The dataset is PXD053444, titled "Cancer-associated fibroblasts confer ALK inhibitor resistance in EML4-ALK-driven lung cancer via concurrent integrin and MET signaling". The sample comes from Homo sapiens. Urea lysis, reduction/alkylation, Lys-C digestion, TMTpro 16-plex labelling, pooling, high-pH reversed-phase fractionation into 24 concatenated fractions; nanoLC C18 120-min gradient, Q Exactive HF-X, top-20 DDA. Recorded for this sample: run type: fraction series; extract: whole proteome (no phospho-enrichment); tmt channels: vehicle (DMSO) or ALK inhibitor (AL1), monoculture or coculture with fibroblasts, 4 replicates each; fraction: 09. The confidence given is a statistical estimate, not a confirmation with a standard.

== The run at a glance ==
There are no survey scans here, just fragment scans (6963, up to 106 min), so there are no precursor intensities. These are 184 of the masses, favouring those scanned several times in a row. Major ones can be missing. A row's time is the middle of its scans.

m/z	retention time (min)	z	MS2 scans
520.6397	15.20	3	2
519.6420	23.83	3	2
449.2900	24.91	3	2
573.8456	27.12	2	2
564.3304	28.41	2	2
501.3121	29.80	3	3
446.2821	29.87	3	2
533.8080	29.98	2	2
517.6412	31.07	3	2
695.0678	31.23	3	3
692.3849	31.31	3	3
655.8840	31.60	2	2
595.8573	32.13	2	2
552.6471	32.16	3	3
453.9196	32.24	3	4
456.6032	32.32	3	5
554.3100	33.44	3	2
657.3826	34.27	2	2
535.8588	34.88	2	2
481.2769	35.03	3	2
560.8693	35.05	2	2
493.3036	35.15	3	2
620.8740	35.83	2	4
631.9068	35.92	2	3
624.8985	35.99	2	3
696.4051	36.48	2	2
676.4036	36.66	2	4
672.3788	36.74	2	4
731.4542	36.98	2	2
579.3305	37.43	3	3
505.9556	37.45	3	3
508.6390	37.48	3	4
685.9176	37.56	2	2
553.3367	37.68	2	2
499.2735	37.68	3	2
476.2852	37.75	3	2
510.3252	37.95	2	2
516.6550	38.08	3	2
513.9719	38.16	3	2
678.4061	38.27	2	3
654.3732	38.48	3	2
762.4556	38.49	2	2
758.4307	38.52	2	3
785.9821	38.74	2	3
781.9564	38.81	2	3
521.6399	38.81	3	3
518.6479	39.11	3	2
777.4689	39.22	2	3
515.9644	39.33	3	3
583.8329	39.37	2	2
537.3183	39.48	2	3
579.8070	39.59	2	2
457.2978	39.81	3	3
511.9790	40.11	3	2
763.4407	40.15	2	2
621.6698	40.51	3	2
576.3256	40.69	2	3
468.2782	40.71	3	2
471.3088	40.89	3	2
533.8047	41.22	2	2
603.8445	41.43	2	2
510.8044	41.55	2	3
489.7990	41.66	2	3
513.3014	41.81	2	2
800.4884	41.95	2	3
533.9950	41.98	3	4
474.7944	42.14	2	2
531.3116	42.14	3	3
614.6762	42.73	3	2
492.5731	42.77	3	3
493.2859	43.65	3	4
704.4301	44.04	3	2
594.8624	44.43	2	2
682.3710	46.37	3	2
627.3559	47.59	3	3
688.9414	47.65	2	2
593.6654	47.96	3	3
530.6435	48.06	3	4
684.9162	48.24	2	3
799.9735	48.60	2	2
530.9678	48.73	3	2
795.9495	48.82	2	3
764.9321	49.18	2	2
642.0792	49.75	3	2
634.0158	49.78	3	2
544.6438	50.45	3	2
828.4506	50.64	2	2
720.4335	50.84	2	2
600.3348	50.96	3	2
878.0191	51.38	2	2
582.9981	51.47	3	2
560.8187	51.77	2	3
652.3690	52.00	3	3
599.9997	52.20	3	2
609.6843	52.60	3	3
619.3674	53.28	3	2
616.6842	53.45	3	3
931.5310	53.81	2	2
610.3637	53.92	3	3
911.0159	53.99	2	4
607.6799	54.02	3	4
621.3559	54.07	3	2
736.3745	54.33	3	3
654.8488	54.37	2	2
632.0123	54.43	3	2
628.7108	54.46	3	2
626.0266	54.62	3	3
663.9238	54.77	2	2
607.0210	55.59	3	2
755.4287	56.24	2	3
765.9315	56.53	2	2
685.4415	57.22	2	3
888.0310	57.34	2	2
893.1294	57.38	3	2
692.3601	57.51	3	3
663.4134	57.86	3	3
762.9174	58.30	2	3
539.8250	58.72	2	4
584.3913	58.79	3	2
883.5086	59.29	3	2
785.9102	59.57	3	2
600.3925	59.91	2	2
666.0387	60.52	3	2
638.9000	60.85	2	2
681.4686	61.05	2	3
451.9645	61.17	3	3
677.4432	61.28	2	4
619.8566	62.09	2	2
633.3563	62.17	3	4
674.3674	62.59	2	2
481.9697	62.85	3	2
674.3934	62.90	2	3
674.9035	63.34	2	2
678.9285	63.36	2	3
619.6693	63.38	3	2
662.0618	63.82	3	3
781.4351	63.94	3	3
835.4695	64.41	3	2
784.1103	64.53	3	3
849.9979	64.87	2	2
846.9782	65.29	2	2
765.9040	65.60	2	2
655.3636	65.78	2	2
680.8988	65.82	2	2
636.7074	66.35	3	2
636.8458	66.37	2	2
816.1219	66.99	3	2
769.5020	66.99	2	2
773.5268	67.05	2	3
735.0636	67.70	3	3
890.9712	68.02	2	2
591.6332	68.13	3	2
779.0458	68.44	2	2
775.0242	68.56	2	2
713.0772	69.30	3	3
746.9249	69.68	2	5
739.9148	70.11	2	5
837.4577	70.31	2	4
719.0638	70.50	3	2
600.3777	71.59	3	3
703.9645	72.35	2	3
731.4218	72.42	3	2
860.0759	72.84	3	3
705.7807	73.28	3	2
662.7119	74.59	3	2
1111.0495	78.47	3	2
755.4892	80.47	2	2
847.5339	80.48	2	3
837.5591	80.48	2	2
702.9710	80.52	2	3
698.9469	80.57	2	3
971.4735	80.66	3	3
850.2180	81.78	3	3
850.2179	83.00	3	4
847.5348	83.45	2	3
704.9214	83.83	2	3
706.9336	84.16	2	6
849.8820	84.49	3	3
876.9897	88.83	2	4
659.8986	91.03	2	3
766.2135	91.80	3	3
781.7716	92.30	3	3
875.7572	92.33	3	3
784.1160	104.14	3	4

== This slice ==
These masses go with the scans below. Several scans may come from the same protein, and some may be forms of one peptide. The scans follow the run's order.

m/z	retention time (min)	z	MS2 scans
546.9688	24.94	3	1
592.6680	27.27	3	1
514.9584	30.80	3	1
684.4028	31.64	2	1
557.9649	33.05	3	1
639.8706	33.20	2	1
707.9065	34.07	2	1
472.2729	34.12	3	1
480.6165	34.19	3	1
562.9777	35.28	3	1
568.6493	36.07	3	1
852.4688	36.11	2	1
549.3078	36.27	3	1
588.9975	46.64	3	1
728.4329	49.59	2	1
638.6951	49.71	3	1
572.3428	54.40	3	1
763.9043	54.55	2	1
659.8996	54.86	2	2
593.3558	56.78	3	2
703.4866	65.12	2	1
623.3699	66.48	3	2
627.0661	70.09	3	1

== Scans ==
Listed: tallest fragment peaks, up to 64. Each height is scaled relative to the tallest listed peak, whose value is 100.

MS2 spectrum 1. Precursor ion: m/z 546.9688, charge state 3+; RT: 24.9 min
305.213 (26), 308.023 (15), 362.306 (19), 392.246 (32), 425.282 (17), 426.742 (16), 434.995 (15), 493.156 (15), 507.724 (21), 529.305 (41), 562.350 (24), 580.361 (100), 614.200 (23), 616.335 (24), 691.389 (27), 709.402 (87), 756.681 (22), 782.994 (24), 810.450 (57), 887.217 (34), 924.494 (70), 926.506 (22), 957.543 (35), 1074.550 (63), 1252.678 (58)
ID: (+304.21)-SHSVNTEEK(+304.21)
Conf.: 0.99
From: Msx2-interacting protein (SPEN, Q96T58)
Labelled peaks: 580.36 y2; 709.40 y3; 810.45 y4; 924.49 y5; 392.25 b1; 529.31 b2; 616.34 b3; 562.35 y2-18; 691.39 y3-18; 305.21 tag ion

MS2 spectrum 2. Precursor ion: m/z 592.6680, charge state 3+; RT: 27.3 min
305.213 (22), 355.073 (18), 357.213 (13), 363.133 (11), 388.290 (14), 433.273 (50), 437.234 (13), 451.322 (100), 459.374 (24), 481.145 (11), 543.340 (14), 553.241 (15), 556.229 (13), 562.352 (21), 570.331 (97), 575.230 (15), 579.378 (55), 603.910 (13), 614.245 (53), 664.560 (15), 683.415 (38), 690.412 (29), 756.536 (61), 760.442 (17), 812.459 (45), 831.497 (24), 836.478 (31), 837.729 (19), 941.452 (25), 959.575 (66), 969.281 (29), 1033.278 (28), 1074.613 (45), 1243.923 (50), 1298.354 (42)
ID: (+304.21)-QHLEQEQQK(+304.21)
Conf.: 0.99
From: Serologically defined colon cancer antigen 8 (SDCCAG8, Q86SQ7)
Labelled peaks: 451.32 y1; 579.38 y2; 836.48 y4; 433.27 b1; 570.33 b2; 683.42 b3; 812.46 b4; 562.35 y2-17; 690.41 y3-17; 305.21 tag ion

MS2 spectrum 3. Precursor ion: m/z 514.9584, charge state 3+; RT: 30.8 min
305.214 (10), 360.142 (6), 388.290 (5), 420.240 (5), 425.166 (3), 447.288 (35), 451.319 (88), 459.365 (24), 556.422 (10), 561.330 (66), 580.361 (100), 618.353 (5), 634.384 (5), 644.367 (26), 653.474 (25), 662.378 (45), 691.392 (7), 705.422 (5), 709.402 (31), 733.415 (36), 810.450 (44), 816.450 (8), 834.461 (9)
ID: (+304.21)-AANTATEEK(+304.21)
Conf.: 0.99
From: Protein ELYS (AHCTF1, Q8WYP5)
Labelled peaks: 451.32 y1; 580.36 y2; 709.40 y3; 810.45 y4; 447.29 b2; 561.33 b3; 662.38 b4; 733.42 b5; 834.46 b6; 691.39 y3-18; 644.37 b4-18; 816.45 b6-18; 634.38 a4; 705.42 a5; 360.14 int TEE; 305.21 tag ion

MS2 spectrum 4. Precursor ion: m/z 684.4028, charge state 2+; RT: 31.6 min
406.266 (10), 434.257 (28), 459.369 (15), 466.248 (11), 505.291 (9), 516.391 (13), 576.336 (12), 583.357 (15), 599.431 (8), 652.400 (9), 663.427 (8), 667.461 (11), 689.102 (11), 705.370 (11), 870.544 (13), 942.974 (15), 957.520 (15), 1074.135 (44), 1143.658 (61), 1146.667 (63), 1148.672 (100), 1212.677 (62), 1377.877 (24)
ID: no confident match

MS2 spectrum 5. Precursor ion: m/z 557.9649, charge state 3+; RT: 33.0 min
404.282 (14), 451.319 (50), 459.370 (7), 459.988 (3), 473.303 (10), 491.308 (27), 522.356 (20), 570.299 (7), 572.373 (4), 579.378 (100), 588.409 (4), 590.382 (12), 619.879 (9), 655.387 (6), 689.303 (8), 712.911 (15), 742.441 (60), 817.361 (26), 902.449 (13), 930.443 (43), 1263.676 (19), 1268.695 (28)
ID: SC(+57.02)GEVRQIYGAK(+304.21)
Conf.: 0.99
From: Glypican-1 (GPC1, P35052)
Labelled peaks: 451.32 y1; 522.36 y2; 579.38 y3; 742.44 y4; 619.88 y8^2+; 712.91 y10^2+; 689.30 b6; 817.36 b7; 930.44 b8; 902.45 a8

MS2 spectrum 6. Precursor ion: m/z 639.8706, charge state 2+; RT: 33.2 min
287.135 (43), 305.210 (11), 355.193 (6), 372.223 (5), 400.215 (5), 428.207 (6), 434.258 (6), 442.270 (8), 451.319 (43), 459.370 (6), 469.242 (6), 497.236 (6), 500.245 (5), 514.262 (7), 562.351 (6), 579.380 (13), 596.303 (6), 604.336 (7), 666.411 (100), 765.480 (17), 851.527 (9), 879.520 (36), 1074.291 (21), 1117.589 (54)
ID: TNALNVSQK(+304.21)
Conf.: 0.99
From: BRISC and BRCA1-A complex member 1 (BABAM1, Q9NWV8)
Labelled peaks: 451.32 y1; 579.38 y2; 666.41 y3; 765.48 y4; 879.52 y5; 287.14 b3; 400.22 b4; 514.26 b5; 562.35 y2-17; 497.24 b5-17; 596.30 b6-17; 372.22 a4

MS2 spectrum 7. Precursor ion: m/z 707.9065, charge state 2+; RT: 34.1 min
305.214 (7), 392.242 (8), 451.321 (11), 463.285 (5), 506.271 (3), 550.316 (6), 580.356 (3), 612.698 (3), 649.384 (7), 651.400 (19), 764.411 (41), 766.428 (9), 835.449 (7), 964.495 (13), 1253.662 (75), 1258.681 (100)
ID: (+304.21)-SASVDAEK(+304.21)
Conf.: 0.99
From: Cullin-4B (CUL4B, Q13620) (or a close relative)
Labelled peaks: 451.32 y1; 651.40 y3; 766.43 y4; 463.29 b2; 550.32 b3; 649.38 b4; 764.41 b5; 835.45 b6; 964.50 b7; 305.21 tag ion

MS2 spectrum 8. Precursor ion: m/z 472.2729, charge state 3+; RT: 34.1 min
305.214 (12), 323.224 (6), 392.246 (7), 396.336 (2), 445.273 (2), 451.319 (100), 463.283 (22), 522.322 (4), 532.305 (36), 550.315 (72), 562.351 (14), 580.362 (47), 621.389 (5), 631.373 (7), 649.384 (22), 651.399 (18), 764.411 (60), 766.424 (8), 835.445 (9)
The same neutral mass as scan 7, in a different charge state and at about the same time. Recurring here: scan 7's b2, b3, b4, b5, b6, y1, y3 and y4.
ID: (+304.21)-SASVDAEK(+304.21)
Conf.: 0.99
From: Cullin-4B (CUL4B, Q13620) (or a close relative)
Labelled peaks: 451.32 y1; 580.36 y2; 651.40 y3; 766.42 y4; 392.25 b1; 463.28 b2; 550.32 b3; 649.38 b4; 764.41 b5; 835.45 b6; 562.35 y2-18; 445.27 b2-18; 532.31 b3-18; 631.37 b4-18; 522.32 a3; 621.39 a4; 305.21 tag ion

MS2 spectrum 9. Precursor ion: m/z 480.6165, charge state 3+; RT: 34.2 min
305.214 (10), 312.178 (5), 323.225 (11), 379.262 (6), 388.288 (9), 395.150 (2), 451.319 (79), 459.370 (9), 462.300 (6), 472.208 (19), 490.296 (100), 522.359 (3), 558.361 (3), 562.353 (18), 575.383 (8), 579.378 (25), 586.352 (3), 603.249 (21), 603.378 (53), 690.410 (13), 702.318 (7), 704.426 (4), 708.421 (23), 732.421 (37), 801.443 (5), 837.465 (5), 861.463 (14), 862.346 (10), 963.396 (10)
ID: (+304.21)-GQIEEQK(+304.21)
Conf.: 0.99
From: Pre-mRNA-processing factor 6 (PRPF6, O94906)
Labelled peaks: 451.32 y1; 579.38 y2; 708.42 y3; 837.47 y4; 490.30 b2; 603.38 b3; 732.42 b4; 861.46 b5; 562.35 y2-17; 690.41 y3-18; 586.35 b3-17; 462.30 a2; 575.38 a3; 704.43 a4; 305.21 tag ion

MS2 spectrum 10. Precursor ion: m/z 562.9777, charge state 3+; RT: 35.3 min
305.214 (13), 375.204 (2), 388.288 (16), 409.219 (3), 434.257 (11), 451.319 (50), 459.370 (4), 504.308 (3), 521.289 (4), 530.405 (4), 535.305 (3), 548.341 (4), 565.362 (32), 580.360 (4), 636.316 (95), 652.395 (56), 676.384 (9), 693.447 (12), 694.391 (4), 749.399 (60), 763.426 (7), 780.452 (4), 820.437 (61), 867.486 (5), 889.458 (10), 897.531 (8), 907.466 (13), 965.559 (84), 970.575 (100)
ID: (+304.21)-SEDIASQSNK(+304.21)
Conf.: 0.99
From: Zinc finger CCCH domain-containing protein 7A (ZC3H7A, Q8IWR0)
Labelled peaks: 451.32 y1; 565.36 y2; 652.40 y3; 780.45 y4; 867.49 y5; 521.29 b2; 636.32 b3; 749.40 b4; 820.44 b5; 907.47 b6; 548.34 y2-17; 763.43 y4-17; 889.46 b6-18; 305.21 tag ion

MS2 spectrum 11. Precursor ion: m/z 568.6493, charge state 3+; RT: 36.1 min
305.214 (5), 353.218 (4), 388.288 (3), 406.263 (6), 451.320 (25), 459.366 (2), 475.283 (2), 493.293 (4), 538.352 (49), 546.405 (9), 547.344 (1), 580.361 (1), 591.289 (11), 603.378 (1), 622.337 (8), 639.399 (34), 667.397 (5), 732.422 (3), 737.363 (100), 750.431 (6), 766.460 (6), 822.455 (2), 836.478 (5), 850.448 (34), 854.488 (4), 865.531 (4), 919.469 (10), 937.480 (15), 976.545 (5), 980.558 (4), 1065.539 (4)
ID: (+304.21)-TSEDISQTSK(+304.21)
Conf.: 0.99
From: Actin-binding LIM protein 3 (ABLIM3, O94929)
Labelled peaks: 451.32 y1; 538.35 y2; 639.40 y3; 854.49 y5; 406.26 b1; 493.29 b2; 622.34 b3; 737.36 b4; 850.45 b5; 937.48 b6; 1065.54 b7; 750.43 y4-17; 836.48 y5-18; 475.28 b2-18; 919.47 b6-18; 822.46 a5; 305.21 tag ion

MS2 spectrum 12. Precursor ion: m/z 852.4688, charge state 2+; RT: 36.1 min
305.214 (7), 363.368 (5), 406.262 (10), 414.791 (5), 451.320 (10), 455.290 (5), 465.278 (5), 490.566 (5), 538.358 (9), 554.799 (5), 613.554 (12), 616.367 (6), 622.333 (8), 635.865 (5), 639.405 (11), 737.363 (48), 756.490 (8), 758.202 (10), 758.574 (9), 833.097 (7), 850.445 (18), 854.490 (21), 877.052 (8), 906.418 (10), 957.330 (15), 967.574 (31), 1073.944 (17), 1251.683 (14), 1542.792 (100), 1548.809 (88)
The same neutral mass as scan 11, in a different charge state and at about the same time. The peaks in common include scan 11's b1, b3, b4, b5, y1, y3 and y5.
ID: (+304.21)-TSEDISQTSK(+304.21)
Conf.: 0.99
From: Actin-binding LIM protein 3 (ABLIM3, O94929)
Labelled peaks: 451.32 y1; 639.41 y3; 854.49 y5; 967.57 y6; 406.26 b1; 622.33 b3; 737.36 b4; 850.45 b5; 305.21 tag ion

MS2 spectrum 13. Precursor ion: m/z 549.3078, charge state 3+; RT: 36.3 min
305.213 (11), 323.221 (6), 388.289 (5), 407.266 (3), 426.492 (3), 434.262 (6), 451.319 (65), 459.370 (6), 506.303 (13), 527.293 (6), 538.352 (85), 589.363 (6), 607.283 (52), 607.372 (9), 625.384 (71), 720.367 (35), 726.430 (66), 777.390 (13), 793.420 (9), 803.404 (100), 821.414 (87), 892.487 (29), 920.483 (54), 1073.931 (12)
ID: TRYADITVTSSK(+304.21)
Conf.: 0.99
From: Microtubule-actin cross-linking factor 1, isoforms 1/2/3/4/5 (MACF1, Q9UPN3)
Labelled peaks: 451.32 y1; 538.35 y2; 625.38 y3; 726.43 y4; 607.28 b5; 720.37 b6; 821.41 b7; 920.48 b8; 607.37 y3-18; 803.40 b7-18; 793.42 a7; 892.49 a8; 305.21 tag ion

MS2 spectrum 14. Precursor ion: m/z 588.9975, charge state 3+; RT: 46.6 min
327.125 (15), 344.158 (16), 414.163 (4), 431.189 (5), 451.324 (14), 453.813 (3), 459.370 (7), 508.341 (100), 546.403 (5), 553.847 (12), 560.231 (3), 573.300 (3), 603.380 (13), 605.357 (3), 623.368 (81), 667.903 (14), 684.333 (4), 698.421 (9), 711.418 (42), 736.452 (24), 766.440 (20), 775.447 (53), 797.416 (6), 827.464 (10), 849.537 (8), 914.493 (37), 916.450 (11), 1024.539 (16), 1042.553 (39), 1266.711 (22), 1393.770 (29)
ID: SQQSEVTRILDGK(+304.21)
Conf.: 0.99
From: SH3 domain-binding glutamic acid-rich-like protein 3 (SH3BGRL3, Q9H299)
Labelled peaks: 451.32 y1; 508.34 y2; 623.37 y3; 736.45 y4; 849.54 y5; 553.85 y7^2+; 603.38 y8^2+; 667.90 y9^2+; 711.42 y10^2+; 775.45 y11^2+; 344.16 b3; 431.19 b4; 560.23 b5; 916.45 b8; 605.36 y3-18; 766.44 y11-18^2+; 414.16 b4-17

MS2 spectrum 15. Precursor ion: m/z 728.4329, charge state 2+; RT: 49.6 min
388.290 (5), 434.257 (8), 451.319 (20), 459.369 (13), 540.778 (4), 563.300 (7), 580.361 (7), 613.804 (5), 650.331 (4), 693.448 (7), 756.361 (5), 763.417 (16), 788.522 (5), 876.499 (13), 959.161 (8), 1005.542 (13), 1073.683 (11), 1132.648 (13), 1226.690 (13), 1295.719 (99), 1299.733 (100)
ID: (+304.21)-EESLLEK(+304.21)
Conf.: 0.95
From: Structural maintenance of chromosomes protein 2 (SMC2, O95347) (or a close relative)
Labelled peaks: 451.32 y1; 580.36 y2; 693.45 y3; 434.26 b1; 563.30 b2; 650.33 b3; 763.42 b4; 876.50 b5; 1005.54 b6; 788.52 y4-18

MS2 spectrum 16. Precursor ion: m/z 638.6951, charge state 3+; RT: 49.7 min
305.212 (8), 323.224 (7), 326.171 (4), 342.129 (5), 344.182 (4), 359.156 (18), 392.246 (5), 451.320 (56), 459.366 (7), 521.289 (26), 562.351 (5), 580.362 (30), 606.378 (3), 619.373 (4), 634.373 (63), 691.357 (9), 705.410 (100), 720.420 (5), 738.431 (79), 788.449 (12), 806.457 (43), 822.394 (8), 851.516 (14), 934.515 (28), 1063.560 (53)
ID: (+304.21)-SEIATQELTGEK(+304.21)
Conf.: 0.99
From: Microtubule-actin cross-linking factor 1, isoforms 1/2/3/4/5 (MACF1, Q9UPN3)
Labelled peaks: 451.32 y1; 580.36 y2; 738.43 y4; 851.52 y5; 392.25 b1; 521.29 b2; 634.37 b3; 705.41 b4; 806.46 b5; 934.52 b6; 1063.56 b7; 562.35 y2-18; 619.37 y3-18; 720.42 y4-18; 788.45 b5-18; 606.38 a3; 326.17 int ELT-18; 344.18 int ELT; 359.16 int TQE; 305.21 tag ion

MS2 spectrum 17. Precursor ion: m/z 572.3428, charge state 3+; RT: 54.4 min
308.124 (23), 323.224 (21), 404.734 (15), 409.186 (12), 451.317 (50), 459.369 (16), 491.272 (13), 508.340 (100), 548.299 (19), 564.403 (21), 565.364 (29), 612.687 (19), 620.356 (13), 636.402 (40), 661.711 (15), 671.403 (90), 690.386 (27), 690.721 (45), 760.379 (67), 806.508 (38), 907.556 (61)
ID: (+304.21)-FLALGTHYGK(+304.21)
Conf.: 0.99
From: Vacuolar protein sorting-associated protein 41 homolog (VPS41, P49754)
Labelled peaks: 451.32 y1; 508.34 y2; 671.40 y3; 404.73 y4^2+; 565.36 b2; 636.40 b3; 806.51 b5; 907.56 b6

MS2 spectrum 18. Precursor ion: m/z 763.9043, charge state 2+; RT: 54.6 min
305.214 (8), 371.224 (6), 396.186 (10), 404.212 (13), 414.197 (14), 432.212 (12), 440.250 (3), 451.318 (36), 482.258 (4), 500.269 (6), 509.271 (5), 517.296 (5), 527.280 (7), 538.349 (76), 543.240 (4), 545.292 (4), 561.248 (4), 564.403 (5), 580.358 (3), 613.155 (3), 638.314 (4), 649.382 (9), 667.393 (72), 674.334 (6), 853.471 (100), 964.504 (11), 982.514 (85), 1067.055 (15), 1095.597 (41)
ID: SSSGLLEWESK(+304.21)
Conf.: 0.99
From: Heterogeneous nuclear ribonucleoprotein L (HNRNPL, P14866)
Labelled peaks: 451.32 y1; 538.35 y2; 667.39 y3; 853.47 y4; 982.51 y5; 1095.60 y6; 432.21 b5; 545.29 b6; 674.33 b7; 649.38 y3-18; 964.50 y5-18; 414.20 b5-18; 527.28 b6-18; 404.21 a5; 517.30 a6; 305.21 tag ion

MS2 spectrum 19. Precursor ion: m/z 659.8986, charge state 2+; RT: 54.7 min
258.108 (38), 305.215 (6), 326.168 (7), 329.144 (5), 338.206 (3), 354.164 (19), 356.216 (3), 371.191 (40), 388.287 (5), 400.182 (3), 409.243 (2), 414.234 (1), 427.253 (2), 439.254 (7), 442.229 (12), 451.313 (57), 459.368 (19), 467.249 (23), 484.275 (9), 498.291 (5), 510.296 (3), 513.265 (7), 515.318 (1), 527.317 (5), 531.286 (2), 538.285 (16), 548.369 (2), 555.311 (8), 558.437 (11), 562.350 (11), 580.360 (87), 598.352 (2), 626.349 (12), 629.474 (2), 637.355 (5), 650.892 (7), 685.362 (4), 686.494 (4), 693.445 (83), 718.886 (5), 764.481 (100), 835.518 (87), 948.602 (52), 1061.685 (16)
ID: QEILAALEK(+304.21)
Conf.: 0.99
From: Prosaposin (PSAP, P07602)
Labelled peaks: 580.36 y2; 693.45 y3; 764.48 y4; 835.52 y5; 948.60 y6; 1061.69 y7; 258.11 b2; 371.19 b3; 484.28 b4; 555.31 b5; 626.35 b6; 562.35 y2-18; 354.16 b3-17; 467.25 b4-17; 538.29 b5-17; 527.32 a5; 598.35 a6; 650.89 prec-18^2+; 338.21 int EIL-18; 356.22 int EIL; 427.25 int EILA; 305.22 tag ion

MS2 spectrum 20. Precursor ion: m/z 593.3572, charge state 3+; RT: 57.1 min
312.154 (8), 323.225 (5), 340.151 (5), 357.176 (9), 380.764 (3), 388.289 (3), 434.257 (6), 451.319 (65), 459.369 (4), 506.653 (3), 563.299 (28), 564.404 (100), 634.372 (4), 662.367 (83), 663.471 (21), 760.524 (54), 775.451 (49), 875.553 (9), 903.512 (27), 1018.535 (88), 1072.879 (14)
ID: (+304.21)-EEVLQDPVLK(+304.21)
Conf.: 0.99
From: Dehydrogenase/reductase SDR family member 1 (DHRS1, Q96LJ7)
Labelled peaks: 451.32 y1; 564.40 y2; 663.47 y3; 760.52 y4; 380.76 y4^2+; 875.55 y5; 434.26 b1; 563.30 b2; 662.37 b3; 775.45 b4; 903.51 b5; 1018.54 b6; 634.37 a3; 312.15 int DPV; 357.18 int LQD

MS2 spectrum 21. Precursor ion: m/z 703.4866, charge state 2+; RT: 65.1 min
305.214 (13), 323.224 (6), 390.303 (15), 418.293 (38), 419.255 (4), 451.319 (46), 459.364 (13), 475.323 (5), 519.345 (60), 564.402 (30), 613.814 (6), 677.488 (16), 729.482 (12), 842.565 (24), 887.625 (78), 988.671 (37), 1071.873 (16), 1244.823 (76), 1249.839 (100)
ID: (+304.21)-LTPLILK(+304.21)
Conf.: 0.80
Could also be: something unlisted [0.20]
Labelled peaks: 451.32 y1; 564.40 y2; 677.49 y3; 887.63 y5; 988.67 y6; 418.29 b1; 519.35 b2; 729.48 b4; 842.57 b5; 390.30 a1; 305.21 tag ion

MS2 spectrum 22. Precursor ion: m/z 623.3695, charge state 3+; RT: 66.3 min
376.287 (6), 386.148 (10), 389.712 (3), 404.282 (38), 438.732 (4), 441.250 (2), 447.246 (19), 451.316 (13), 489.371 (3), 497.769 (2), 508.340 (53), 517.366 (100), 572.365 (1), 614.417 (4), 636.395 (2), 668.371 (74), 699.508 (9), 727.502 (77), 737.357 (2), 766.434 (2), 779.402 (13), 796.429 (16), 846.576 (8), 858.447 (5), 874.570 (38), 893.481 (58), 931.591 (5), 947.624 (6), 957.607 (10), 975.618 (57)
ID: (+304.21)-VIPLFTPQC(+57.02)GK(+304.21)
Conf.: 0.99
From: All-trans-retinol dehydrogenase [NAD(+)] ADH1B (ADH1B, P00325) (or a close relative)
Labelled peaks: 451.32 y1; 508.34 y2; 668.37 y3; 796.43 y4; 893.48 y5; 447.25 y5^2+; 497.77 y6^2+; 404.28 b1; 517.37 b2; 614.42 b3; 727.50 b4; 874.57 b5; 975.62 b6; 779.40 y4-17; 438.73 y5-17^2+; 957.61 b6-18; 376.29 a1; 489.37 a2; 699.51 a4; 846.58 a5; 947.62 a6; 386.15 int PQC(+57.02)

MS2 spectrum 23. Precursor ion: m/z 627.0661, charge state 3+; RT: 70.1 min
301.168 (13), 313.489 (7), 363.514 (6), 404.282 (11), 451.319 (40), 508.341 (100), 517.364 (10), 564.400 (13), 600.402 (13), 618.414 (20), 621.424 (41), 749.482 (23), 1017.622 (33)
ID: (+304.21)-VLTLSQAIQLGK(+304.21)
Conf.: 0.99
From: Microtubule-actin cross-linking factor 1, isoforms 1/2/3/4/5 (MACF1, Q9UPN3)
Labelled peaks: 451.32 y1; 508.34 y2; 621.42 y3; 749.48 y4; 404.28 b1; 517.36 b2; 618.41 b3; 1017.62 b7; 600.40 b3-18

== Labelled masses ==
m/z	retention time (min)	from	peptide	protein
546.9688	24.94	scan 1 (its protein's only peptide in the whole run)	(+304.21)-SHSVNTEEK(+304.21)	SPEN (rests on one peptide)
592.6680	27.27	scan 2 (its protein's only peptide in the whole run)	(+304.21)-QHLEQEQQK(+304.21)	SDCCAG8 (rests on one peptide)
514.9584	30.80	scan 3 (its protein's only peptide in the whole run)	(+304.21)-AANTATEEK(+304.21)	AHCTF1 (rests on one peptide)
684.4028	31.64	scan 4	not assigned	-
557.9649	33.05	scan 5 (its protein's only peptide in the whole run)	SC(+57.02)GEVRQIYGAK(+304.21)	GPC1 (rests on one peptide)
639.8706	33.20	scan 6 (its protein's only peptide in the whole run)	TNALNVSQK(+304.21)	BABAM1 (rests on one peptide)
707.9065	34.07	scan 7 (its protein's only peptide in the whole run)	(+304.21)-SASVDAEK(+304.21)	CUL4B (or a close relative) (rests on one peptide)
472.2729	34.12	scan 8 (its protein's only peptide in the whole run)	(+304.21)-SASVDAEK(+304.21)	CUL4B (or a close relative) (rests on one peptide)
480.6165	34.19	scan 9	(+304.21)-GQIEEQK(+304.21)	PRPF6
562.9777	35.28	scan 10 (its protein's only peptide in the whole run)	(+304.21)-SEDIASQSNK(+304.21)	ZC3H7A (rests on one peptide)
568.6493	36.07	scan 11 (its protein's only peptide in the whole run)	(+304.21)-TSEDISQTSK(+304.21)	ABLIM3 (rests on one peptide)
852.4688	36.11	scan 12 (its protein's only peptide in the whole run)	(+304.21)-TSEDISQTSK(+304.21)	ABLIM3 (rests on one peptide)
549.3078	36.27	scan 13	TRYADITVTSSK(+304.21)	MACF1
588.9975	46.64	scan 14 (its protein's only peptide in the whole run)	SQQSEVTRILDGK(+304.21)	SH3BGRL3 (rests on one peptide)
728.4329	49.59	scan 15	(+304.21)-EESLLEK(+304.21)	SMC2 (or a close relative)
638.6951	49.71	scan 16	(+304.21)-SEIATQELTGEK(+304.21)	MACF1
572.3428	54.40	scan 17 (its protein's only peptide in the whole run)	(+304.21)-FLALGTHYGK(+304.21)	VPS41 (rests on one peptide)
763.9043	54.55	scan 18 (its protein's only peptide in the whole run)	SSSGLLEWESK(+304.21)	HNRNPL (rests on one peptide)
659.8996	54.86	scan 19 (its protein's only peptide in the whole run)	QEILAALEK(+304.21)	PSAP (rests on one peptide)
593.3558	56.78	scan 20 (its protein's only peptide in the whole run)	(+304.21)-EEVLQDPVLK(+304.21)	DHRS1 (rests on one peptide)
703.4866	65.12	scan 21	(+304.21)-LTPLILK(+304.21) (uncertain)	-
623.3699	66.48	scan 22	(+304.21)-VIPLFTPQC(+57.02)GK(+304.21)	ADH1B (or a close relative)
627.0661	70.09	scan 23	(+304.21)-VLTLSQAIQLGK(+304.21)	MACF1

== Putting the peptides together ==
- Scans 13, 16 and 23: 3 peptides of Microtubule-actin cross-linking factor 1, isoforms 1/2/3/4/5 (MACF1, Q9UPN3). These scans cover residues 2668-2679, 3232-3243 and 5541-5552 of its 7388 residues.